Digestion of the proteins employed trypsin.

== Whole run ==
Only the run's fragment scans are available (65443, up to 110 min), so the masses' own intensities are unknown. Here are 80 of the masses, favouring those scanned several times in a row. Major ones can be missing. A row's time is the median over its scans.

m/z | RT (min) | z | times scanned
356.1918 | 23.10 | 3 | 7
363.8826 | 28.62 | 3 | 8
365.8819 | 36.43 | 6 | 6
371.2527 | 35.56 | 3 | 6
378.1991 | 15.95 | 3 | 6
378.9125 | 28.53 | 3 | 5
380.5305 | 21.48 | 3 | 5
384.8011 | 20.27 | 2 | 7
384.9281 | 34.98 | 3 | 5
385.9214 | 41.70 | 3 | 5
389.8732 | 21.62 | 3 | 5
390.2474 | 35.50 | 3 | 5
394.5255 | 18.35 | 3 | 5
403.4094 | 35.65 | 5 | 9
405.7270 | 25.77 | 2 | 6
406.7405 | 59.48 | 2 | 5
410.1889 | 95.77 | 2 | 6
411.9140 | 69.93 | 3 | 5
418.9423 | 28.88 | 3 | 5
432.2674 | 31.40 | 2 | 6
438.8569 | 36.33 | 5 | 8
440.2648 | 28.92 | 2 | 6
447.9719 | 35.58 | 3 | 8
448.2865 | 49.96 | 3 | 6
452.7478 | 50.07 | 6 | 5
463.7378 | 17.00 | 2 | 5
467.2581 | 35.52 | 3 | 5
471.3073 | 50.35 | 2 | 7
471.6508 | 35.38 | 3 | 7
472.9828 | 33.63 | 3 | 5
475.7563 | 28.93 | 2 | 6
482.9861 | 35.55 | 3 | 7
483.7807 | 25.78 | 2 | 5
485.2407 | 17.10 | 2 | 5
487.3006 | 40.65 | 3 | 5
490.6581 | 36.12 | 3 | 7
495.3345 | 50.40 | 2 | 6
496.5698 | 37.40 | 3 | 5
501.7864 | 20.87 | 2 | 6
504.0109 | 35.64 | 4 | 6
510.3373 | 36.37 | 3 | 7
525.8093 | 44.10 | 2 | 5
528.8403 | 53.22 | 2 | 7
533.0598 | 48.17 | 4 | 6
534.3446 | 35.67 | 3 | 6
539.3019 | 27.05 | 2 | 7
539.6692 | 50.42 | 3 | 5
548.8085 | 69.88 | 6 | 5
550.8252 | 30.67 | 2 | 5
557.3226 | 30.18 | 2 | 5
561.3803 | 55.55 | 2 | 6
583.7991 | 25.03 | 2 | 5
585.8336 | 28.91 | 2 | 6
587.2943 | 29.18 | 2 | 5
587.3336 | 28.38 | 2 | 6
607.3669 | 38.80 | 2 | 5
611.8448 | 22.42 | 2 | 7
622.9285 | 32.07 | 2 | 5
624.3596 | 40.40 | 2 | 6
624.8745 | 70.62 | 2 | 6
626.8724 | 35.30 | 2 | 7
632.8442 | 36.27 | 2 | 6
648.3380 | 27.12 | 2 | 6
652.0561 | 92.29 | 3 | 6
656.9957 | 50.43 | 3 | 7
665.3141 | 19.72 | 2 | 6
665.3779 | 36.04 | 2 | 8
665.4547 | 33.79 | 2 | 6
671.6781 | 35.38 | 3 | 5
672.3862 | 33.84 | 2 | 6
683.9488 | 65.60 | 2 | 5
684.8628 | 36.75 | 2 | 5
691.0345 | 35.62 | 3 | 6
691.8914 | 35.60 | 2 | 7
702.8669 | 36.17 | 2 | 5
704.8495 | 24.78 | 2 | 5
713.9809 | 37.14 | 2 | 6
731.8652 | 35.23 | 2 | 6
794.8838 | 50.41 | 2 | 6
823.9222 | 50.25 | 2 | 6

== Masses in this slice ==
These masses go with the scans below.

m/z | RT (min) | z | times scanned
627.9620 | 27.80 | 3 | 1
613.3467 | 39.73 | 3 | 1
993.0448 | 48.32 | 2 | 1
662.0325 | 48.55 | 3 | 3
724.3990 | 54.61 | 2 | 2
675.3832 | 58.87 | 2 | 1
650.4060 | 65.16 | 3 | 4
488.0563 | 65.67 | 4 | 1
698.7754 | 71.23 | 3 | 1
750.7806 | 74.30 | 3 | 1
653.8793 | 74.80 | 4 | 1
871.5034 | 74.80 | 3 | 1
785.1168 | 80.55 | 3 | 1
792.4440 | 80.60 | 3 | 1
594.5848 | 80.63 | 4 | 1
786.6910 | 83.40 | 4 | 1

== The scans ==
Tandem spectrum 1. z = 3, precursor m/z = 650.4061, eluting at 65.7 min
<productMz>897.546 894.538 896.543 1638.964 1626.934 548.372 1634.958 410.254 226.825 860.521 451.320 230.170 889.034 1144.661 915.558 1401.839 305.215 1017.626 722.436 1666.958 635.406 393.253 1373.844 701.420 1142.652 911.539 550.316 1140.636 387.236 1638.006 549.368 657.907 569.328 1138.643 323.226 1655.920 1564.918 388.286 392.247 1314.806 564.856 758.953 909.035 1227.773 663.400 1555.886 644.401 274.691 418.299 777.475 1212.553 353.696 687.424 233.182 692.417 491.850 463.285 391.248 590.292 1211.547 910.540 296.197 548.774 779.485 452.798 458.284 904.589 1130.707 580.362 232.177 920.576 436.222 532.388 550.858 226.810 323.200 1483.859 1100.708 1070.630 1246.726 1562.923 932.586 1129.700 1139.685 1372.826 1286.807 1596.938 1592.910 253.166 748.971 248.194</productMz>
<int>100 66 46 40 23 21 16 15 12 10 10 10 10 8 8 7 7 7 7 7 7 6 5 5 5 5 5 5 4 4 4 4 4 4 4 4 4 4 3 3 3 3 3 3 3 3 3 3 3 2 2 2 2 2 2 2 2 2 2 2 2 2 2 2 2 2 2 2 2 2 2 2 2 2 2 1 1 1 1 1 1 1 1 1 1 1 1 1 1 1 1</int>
Best candidate: (+304.21)-SASIRIPVVSSPK(+304.21)
How sure: secure, 99%
Fragment assignments:
y1: 451.320
y2: 548.372
y2^2+: 274.691
y3: 635.406
y4: 722.436
y6: 920.576
y7: 1017.626
y8: 1130.707
y9: 1286.807
y12^2+: 779.485
b1: 392.247
b2: 463.285
b3: 550.316
b4: 663.400
b5^2+: 410.254
b6: 932.586
b8^2+: 564.856
b9: 1227.773
b10: 1314.806
b10^2+: 657.907
b11: 1401.839
b11^2+: 701.420
b6-17: 915.558
b6-17^2+: 458.284
b11-18^2+: 692.417
a6: 904.589
a11: 1373.844
parent-18^3+: 644.401
internal PVV: 296.197
intact tag: 305.215

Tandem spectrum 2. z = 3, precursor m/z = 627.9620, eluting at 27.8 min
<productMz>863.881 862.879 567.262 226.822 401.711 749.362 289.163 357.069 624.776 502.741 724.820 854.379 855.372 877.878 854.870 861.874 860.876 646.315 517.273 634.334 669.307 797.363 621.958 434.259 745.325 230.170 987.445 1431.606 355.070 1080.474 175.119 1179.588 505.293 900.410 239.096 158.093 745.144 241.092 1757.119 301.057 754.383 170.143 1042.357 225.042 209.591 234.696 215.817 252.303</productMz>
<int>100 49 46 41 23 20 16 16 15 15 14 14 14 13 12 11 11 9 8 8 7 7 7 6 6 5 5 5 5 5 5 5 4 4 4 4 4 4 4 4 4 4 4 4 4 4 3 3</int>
Best candidate: (+304.21)-Q(+0.98)AEDESDREVEGGR
How sure: secure, 99%
Fragment assignments:
y1: 175.119
y3: 289.163
y5: 517.273
y6: 646.315
y7^2+: 401.711
y9^2+: 502.741
y10^2+: 567.262
y11^2+: 624.776
y13^2+: 724.820
b1: 434.259
b2: 505.293
b3: 634.334
b4: 749.362
b7: 1080.474
b11^2+: 797.363
b13^2+: 854.379
y1-17: 158.093
y8-17: 900.410
y9-17: 987.445
y13-17: 1431.606
parent-18^3+: 621.958

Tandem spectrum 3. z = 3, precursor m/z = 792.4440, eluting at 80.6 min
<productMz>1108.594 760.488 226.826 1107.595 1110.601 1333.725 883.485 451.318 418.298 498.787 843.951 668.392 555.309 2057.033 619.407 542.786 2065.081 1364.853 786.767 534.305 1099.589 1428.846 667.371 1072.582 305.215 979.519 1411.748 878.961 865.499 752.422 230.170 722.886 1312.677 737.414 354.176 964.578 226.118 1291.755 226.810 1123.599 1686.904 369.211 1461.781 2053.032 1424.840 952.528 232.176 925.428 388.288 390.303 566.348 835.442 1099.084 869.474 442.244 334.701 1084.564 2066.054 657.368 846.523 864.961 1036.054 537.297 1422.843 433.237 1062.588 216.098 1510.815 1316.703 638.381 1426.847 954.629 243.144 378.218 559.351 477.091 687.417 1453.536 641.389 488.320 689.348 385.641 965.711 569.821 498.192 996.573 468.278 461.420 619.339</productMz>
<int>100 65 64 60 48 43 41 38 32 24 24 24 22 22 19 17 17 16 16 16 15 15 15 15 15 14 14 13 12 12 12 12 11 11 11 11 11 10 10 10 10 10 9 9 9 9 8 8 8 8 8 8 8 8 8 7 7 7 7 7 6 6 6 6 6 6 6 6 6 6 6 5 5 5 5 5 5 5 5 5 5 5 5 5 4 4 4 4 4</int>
Best candidate: no reliable match

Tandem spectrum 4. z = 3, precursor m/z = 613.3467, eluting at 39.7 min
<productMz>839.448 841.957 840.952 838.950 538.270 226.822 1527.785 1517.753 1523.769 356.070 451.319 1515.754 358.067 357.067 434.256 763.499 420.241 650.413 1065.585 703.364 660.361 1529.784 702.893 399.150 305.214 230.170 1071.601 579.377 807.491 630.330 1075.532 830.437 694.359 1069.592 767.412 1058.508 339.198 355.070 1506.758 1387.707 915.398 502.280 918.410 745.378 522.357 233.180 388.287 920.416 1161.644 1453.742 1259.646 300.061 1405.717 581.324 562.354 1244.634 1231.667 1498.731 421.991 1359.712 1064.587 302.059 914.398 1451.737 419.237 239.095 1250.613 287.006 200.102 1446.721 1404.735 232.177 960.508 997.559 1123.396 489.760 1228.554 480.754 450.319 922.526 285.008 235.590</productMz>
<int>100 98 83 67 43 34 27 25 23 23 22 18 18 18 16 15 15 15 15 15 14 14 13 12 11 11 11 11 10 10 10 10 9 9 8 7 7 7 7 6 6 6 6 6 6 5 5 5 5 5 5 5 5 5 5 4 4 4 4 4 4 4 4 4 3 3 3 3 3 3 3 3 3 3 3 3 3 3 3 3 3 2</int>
Best candidate: (+304.21)-ESRPGEDIAQK(+304.21)
How sure: secure, 99%
Fragment assignments:
y1: 451.319
y2: 579.377
y3: 650.413
y4: 763.499
y7: 1064.587
y8: 1161.644
y8^2+: 581.324
y10^2+: 702.893
b1: 434.256
b3^2+: 339.198
b6: 960.508
b6^2+: 480.754
b7: 1075.532
b7^2+: 538.270
b9: 1259.646
b9^2+: 630.330
b10: 1387.707
b10^2+: 694.359
y2-17: 562.354
b3-17: 660.361
b7-17: 1058.508
a10: 1359.712
internal PGED: 399.150
intact tag: 305.214

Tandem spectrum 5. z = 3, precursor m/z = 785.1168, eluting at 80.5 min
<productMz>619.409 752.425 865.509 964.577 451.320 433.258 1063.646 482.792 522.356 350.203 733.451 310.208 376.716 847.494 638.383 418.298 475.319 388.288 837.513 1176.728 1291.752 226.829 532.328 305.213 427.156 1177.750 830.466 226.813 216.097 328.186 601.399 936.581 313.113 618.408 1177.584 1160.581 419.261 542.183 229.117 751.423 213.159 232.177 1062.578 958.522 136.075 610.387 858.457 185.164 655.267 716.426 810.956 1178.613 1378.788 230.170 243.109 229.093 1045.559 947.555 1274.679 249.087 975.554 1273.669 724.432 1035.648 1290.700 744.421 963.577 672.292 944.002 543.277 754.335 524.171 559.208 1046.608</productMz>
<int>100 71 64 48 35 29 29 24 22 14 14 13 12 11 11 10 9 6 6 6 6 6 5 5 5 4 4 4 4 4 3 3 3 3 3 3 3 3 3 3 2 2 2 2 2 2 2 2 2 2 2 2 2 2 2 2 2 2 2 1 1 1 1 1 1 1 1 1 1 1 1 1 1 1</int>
Best candidate: (+304.21)-LGYNLVVLDSQNNPAK(+304.21)
How sure: secure, 99%
Fragment assignments:
y1: 451.320
y2: 522.356
y3: 619.409
y3^2+: 310.208
y4: 733.451
y5: 847.494
y6: 975.554
y7: 1062.578
y9: 1290.700
b1: 418.298
b2: 475.319
b3: 638.383
b4: 752.425
b5: 865.509
b6: 964.577
b7: 1063.646
b8: 1176.728
b9: 1291.752
b10: 1378.788
y3-18: 601.399
y4-17: 716.426
y5-17: 830.466
y6-17: 958.522
y7-17: 1045.559
y8-17: 1160.581
y9-17: 1273.669
b6-17: 947.555
a3: 610.387
a4: 724.432
a5: 837.513
a6: 936.581
a7: 1035.648
internal LV-28: 185.164
internal LV: 213.159
internal SQ: 216.097
internal NN: 229.093
internal LD: 229.117
internal QN: 243.109
internal VLD: 328.186
imm. Y: 136.075
intact tag: 305.213
y9-17 M+1: 1274.679

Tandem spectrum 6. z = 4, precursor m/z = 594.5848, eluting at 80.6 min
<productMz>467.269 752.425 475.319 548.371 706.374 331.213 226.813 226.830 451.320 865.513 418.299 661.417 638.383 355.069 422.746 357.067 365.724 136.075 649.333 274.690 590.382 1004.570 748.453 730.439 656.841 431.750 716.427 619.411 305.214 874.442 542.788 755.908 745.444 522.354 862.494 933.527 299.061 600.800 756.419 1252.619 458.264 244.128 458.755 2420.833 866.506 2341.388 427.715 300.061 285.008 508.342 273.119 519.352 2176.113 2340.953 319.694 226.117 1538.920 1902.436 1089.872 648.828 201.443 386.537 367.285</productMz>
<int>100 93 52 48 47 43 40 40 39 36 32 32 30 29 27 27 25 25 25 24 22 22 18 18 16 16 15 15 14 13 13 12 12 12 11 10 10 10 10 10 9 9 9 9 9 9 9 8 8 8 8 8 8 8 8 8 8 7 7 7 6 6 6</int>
Compared with scan 5, the neutral mass is about 21.98 Da heavier. Shared peaks include that scan's b1, b2, b3, b4, b5, y1, y2 and y3.
Best candidate: (+304.21)-LGYNLVVLDSQNNPAK(+304.21) plus a sodium ion in place of a proton (+21.982 Da), site not determined
How sure: probable, 90%
Fragment assignments:
y1: 451.320
y2: 522.354
y3: 619.411
y9^2+: 656.841
y10^2+: 706.374
y11^2+: 755.908
b1: 418.299
b2: 475.319
b3: 638.383
b4: 752.425
b5: 865.513
y4-17: 716.427
imm. Y: 136.075
intact tag: 305.214

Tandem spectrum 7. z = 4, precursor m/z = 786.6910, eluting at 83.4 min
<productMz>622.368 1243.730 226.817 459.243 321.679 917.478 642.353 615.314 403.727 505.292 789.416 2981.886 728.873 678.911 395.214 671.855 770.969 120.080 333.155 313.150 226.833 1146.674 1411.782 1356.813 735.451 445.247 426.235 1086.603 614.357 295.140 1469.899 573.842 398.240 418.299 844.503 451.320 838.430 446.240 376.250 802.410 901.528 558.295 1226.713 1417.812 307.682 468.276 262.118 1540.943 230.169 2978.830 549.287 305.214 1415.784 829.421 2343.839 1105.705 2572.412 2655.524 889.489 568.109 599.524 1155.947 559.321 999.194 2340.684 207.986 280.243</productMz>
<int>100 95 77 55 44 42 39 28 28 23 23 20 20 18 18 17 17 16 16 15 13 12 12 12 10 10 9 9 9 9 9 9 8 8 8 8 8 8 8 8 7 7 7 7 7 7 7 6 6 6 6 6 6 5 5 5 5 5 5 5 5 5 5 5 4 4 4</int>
Best candidate: (+304.21)-AEHFQPTNINFALLPPLAEK(+304.21)ER
How sure: secure, 99%
Fragment assignments:
y7: 1146.674
y7^2+: 573.842
y8: 1243.730
y8^2+: 622.368
y9: 1356.813
y9^2+: 678.911
y10: 1469.899
y10^2+: 735.451
y11: 1540.943
y11^2+: 770.969
y12^2+: 844.503
y13^2+: 901.528
b1: 376.250
b2: 505.292
b3: 642.353
b3^2+: 321.679
b4: 789.416
b4^2+: 395.214
b5: 917.478
b5^2+: 459.243
b7^2+: 558.295
b8^2+: 615.314
b9^2+: 671.855
b10^2+: 728.873
b11^2+: 802.410
y8-17: 1226.713
b7-18^2+: 549.287
b12-17^2+: 829.421
b20-18^2+: 1411.782
a3: 614.357
a5: 889.489
internal NF: 262.118
internal PTN-18: 295.140
internal PTN: 313.150
internal NFA: 333.155
internal PTNI: 426.235
internal INFA: 446.240
imm. F: 120.080
intact tag: 305.214

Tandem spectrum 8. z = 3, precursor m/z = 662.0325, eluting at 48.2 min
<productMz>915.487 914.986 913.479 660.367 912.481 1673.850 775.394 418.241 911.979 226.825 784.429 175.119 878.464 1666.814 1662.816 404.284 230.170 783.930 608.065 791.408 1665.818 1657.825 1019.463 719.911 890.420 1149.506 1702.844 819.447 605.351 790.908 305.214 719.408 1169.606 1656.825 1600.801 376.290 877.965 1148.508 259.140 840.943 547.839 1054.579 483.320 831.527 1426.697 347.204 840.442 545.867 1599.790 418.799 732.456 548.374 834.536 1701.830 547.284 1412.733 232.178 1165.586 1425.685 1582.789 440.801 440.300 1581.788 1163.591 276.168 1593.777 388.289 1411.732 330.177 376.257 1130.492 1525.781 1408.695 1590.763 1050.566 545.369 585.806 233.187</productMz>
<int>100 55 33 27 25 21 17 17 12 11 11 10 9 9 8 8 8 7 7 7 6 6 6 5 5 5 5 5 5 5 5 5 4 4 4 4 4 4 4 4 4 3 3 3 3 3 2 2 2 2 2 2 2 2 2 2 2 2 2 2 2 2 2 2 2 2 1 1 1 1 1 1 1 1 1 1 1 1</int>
Best candidate: (+304.21)-VK(+304.21)EEDDIEAATR
How sure: secure, 99%
Fragment assignments:
y1: 175.119
y2: 276.168
y3: 347.204
y4: 418.241
y5: 547.284
y6: 660.367
y7: 775.394
y8: 890.420
y9: 1019.463
y10: 1148.508
y11^2+: 790.908
b1: 404.284
b2^2+: 418.799
b3^2+: 483.320
b4^2+: 547.839
b5^2+: 605.351
b7^2+: 719.408
b8^2+: 783.930
b9^2+: 819.447
y2-17: 259.140
y3-17: 330.177
y10-18: 1130.492
a1: 376.290
intact tag: 305.214
b7^2+ M+1: 719.911
b8^2+ M+1: 784.429
y11^2+ M+1: 791.408
y10 M+1: 1149.506

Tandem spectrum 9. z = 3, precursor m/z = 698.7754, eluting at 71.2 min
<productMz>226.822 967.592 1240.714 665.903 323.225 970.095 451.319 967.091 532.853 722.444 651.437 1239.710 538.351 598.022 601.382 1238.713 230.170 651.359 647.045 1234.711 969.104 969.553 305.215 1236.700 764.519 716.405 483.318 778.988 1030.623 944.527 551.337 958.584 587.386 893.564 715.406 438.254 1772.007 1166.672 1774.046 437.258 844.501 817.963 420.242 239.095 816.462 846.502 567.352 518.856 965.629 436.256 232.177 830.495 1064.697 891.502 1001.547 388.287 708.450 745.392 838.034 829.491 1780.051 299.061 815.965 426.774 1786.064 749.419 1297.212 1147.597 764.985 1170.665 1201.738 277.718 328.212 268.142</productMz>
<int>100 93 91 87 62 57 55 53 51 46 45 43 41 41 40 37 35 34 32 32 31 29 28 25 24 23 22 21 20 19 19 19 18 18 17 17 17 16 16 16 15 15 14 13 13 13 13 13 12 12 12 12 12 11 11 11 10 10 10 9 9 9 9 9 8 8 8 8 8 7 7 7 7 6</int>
Best candidate: (+304.21)-DK(+304.21)LVHEILSK(+304.21)
How sure: secure, 99%
Fragment assignments:
y1: 451.319
y2: 538.351
y3: 651.437
y4: 764.519
y5: 893.564
y6: 1030.623
b1: 420.242
b2^2+: 426.774
b3: 965.629
b3^2+: 483.318
b4: 1064.697
b4^2+: 532.853
b5^2+: 601.382
b6^2+: 665.903
b7^2+: 722.444
b8^2+: 778.988
intact tag: 305.215

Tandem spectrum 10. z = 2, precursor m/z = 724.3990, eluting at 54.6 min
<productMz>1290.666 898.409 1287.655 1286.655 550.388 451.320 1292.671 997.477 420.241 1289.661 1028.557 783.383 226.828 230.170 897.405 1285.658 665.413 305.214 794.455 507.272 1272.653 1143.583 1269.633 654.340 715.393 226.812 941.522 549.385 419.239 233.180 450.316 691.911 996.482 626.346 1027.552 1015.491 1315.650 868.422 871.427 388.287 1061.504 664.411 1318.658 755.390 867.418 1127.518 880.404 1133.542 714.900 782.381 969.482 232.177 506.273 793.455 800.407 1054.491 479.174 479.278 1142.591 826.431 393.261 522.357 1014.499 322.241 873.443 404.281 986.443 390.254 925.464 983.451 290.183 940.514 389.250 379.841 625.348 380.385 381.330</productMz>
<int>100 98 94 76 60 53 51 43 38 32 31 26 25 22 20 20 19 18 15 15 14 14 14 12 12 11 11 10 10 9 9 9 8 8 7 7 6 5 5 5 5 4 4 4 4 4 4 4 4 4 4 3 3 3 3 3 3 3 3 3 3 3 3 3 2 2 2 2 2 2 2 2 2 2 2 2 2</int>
Best candidate: (+304.21)-DSFEDVK(+304.21)
How sure: secure, 99%
Fragment assignments:
y1: 451.320
y2: 550.388
y3: 665.413
y4: 794.455
y5: 941.522
y6: 1028.557
b1: 420.241
b2: 507.272
b3: 654.340
b4: 783.383
b5: 898.409
b6: 997.477
y6-17^2+: 506.273
b5-18: 880.404
a2: 479.278
a3: 626.346
a4: 755.390
a6: 969.482
parent-18^2+: 715.393
internal SFED: 479.174
intact tag: 305.214

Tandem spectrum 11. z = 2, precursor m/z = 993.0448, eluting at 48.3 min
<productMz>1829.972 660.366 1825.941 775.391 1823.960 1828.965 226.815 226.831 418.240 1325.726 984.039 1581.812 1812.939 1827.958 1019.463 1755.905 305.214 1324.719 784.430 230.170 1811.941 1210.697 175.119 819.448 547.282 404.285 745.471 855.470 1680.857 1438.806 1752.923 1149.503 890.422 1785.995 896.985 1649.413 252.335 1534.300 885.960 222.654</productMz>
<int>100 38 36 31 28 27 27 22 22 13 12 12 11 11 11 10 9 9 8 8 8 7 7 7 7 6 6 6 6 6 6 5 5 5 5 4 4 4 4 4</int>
Best candidate: (+304.21)-VK(+304.21)EEDDIEAATR via the M+1 peak
How sure: secure, 99%
Fragment assignments:
y1: 175.119
y4: 418.240
y5: 547.282
y6: 660.366
y7: 775.391
y8: 890.422
y9: 1019.463
b1: 404.285
b6: 1324.719
b9^2+: 819.448
parent-17^2+: 984.039
intact tag: 305.214
b6 M+1: 1325.726

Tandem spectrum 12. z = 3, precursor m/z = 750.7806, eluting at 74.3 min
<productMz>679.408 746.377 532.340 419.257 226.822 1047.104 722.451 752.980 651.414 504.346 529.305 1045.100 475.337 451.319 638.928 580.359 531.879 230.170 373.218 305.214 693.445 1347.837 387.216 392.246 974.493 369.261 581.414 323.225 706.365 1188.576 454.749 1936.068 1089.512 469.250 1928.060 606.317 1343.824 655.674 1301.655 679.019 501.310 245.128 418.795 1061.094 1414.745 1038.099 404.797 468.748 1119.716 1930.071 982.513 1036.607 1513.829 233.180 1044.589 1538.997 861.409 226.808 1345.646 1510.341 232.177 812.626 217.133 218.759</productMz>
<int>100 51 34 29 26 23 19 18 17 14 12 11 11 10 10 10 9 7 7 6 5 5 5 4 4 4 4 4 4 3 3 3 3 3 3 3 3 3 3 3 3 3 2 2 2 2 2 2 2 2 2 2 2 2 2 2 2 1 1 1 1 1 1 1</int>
Best candidate: (+304.21)-K(+304.21)VLLVDLDPQSSATR
How sure: secure, 99%
Fragment assignments:
y7: 746.377
y8: 861.409
y9: 974.493
y10: 1089.512
y11: 1188.576
y12: 1301.655
y13: 1414.745
y14: 1513.829
b1^2+: 369.261
b2^2+: 418.795
b3^2+: 475.337
b4^2+: 531.879
b5^2+: 581.414
b6^2+: 638.928
b8^2+: 752.980
intact tag: 305.214

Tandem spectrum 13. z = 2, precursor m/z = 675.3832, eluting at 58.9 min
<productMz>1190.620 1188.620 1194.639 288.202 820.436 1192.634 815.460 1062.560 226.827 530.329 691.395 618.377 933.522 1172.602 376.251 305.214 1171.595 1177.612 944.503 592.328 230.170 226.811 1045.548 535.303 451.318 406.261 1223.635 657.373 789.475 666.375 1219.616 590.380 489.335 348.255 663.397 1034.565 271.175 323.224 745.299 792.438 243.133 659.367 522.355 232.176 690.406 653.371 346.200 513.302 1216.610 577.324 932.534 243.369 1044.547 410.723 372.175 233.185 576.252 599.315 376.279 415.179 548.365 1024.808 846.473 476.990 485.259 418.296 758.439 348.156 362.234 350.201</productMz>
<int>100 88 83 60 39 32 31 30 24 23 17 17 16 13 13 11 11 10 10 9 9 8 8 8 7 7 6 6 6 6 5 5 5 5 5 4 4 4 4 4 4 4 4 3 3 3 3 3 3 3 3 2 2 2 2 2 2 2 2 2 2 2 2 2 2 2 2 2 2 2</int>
Best candidate: (+304.21)-TQ(+0.98)GVELEIR
How sure: secure, 99%
Fragment assignments:
y2: 288.202
y4: 530.329
y5: 659.367
y6: 758.439
y7: 815.460
y8: 944.503
b1: 406.261
b2: 535.303
b3: 592.328
b4: 691.395
b5: 820.436
b6: 933.522
b7: 1062.560
y2-17: 271.175
y4-17: 513.302
b7-18: 1044.547
a4: 663.397
a5: 792.438
a7: 1034.565
parent-18^2+: 666.375
internal ELE: 372.175
internal Q(+0.98)GVE: 415.179
internal ELEI: 485.259
intact tag: 305.214

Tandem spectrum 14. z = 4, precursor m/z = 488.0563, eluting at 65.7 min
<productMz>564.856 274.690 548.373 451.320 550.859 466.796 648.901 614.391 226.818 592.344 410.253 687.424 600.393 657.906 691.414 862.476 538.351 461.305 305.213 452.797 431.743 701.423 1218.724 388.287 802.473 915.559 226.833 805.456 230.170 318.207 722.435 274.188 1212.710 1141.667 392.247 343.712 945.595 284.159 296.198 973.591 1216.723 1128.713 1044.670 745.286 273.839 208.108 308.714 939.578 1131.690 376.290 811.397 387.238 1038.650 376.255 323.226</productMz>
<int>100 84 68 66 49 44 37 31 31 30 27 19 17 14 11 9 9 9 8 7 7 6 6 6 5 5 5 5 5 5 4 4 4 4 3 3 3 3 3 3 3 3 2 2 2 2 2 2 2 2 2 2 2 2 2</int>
The same neutral mass as scan 1, in a different charge state and at about the same time. Shared peaks include scan 1's b5^2+, b8^2+, b10^2+, b11^2+, y1, y2, y2^2+ and y4.
Best candidate: (+304.21)-SASIRIPVVSSPK(+304.21)
How sure: secure, 99%
Fragment assignments:
y1: 451.320
y2: 548.373
y2^2+: 274.690
y3^2+: 318.207
y4: 722.435
b1: 392.247
b5^2+: 410.253
b6^2+: 466.796
b8: 1128.713
b8^2+: 564.856
b9^2+: 614.391
b10^2+: 657.906
b11^2+: 701.423
b5-17: 802.473
b6-17: 915.559
b10-18^2+: 648.901
internal PVV: 296.198
intact tag: 305.213

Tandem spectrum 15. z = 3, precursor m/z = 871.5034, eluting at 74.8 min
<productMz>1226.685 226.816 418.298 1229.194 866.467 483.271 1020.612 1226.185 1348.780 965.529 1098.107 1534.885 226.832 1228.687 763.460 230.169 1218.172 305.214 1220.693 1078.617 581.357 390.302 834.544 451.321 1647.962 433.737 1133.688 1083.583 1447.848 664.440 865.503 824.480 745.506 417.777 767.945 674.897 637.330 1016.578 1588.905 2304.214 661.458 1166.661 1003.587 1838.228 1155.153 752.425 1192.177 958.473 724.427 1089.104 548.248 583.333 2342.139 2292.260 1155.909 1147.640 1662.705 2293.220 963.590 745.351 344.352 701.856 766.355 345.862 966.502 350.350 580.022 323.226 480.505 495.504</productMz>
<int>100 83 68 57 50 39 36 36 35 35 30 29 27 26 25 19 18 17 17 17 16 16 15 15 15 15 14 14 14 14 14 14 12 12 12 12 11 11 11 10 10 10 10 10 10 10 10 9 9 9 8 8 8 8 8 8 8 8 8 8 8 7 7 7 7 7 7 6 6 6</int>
Best candidate: (+304.21)-IYGGGNVISVSQIGEGIGK(+304.21)R
How sure: secure, 99%
Fragment assignments:
y3: 664.440
y5: 834.544
y5^2+: 417.777
y6: 963.590
y7: 1020.612
y8: 1133.688
y10: 1348.780
y10^2+: 674.897
y11: 1447.848
y11^2+: 724.427
y12: 1534.885
y12^2+: 767.945
y13: 1647.962
y13^2+: 824.480
y18^2+: 1016.578
y19^2+: 1098.107
b1: 418.298
b2: 581.357
b5: 752.425
b6: 866.467
b7: 965.529
b8: 1078.617
y7-17: 1003.587
y19-18^2+: 1089.104
b9-18: 1147.640
a1: 390.302
parent-18^3+: 865.503
intact tag: 305.214

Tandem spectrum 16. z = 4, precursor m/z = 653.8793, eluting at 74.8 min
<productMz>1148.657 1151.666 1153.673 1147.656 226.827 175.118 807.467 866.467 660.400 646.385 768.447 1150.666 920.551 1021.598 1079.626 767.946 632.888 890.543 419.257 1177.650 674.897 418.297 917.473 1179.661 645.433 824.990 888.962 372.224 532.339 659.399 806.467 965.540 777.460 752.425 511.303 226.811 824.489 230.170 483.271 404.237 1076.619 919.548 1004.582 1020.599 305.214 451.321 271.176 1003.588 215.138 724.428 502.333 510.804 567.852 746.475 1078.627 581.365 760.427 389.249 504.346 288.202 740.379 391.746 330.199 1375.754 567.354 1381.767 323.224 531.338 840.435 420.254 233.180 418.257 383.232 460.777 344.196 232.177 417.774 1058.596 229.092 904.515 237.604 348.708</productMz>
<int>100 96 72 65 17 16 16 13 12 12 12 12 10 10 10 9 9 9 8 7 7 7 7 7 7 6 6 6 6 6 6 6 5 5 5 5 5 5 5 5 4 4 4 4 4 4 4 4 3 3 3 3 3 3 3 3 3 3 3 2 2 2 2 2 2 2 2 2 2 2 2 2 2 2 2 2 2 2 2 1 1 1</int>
Same neutral mass as scan 15, in a different charge state and at about the same time. The peaks in common include that scan's b7, b8, y5^2+, y7, y10^2+, y11^2+, y12^2+ and y13^2+.
Best candidate: (+304.21)-IYGGGNVISVSQIGEGIGK(+304.21)R
How sure: secure, 99%
Fragment assignments:
y1: 175.118
y5^2+: 417.774
y7: 1020.599
y7^2+: 510.804
y8^2+: 567.354
y10^2+: 674.897
y11^2+: 724.428
y12^2+: 767.946
y13^2+: 824.489
b1: 418.297
b2: 581.365
b5: 752.425
b6: 866.467
b7: 965.540
b8: 1078.627
y7-17: 1003.588
b9-18: 1147.656
internal GGN: 229.092
intact tag: 305.214
y8^2+ M+1: 567.852
y12^2+ M+1: 768.447
y13^2+ M+1: 824.990

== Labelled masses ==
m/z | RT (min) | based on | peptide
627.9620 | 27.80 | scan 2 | (+304.21)-Q(+0.98)AEDESDREVEGGR
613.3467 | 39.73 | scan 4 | (+304.21)-ESRPGEDIAQK(+304.21)
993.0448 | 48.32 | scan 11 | (+304.21)-VK(+304.21)EEDDIEAATR via the M+1 peak
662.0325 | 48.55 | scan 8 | (+304.21)-VK(+304.21)EEDDIEAATR
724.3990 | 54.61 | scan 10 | (+304.21)-DSFEDVK(+304.21)
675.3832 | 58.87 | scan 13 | (+304.21)-TQ(+0.98)GVELEIR
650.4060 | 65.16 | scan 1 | (+304.21)-SASIRIPVVSSPK(+304.21)
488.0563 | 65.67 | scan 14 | (+304.21)-SASIRIPVVSSPK(+304.21)
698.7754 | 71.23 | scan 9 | (+304.21)-DK(+304.21)LVHEILSK(+304.21)
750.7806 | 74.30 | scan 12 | (+304.21)-K(+304.21)VLLVDLDPQSSATR
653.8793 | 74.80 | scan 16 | (+304.21)-IYGGGNVISVSQIGEGIGK(+304.21)R
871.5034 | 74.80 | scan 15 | (+304.21)-IYGGGNVISVSQIGEGIGK(+304.21)R
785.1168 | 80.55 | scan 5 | (+304.21)-LGYNLVVLDSQNNPAK(+304.21)
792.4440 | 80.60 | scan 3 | no label
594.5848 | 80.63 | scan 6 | (+304.21)-LGYNLVVLDSQNNPAK(+304.21) + a sodium ion in place of a proton (+21.982 Da) (site open)
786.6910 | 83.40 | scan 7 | (+304.21)-AEHFQPTNINFALLPPLAEK(+304.21)ER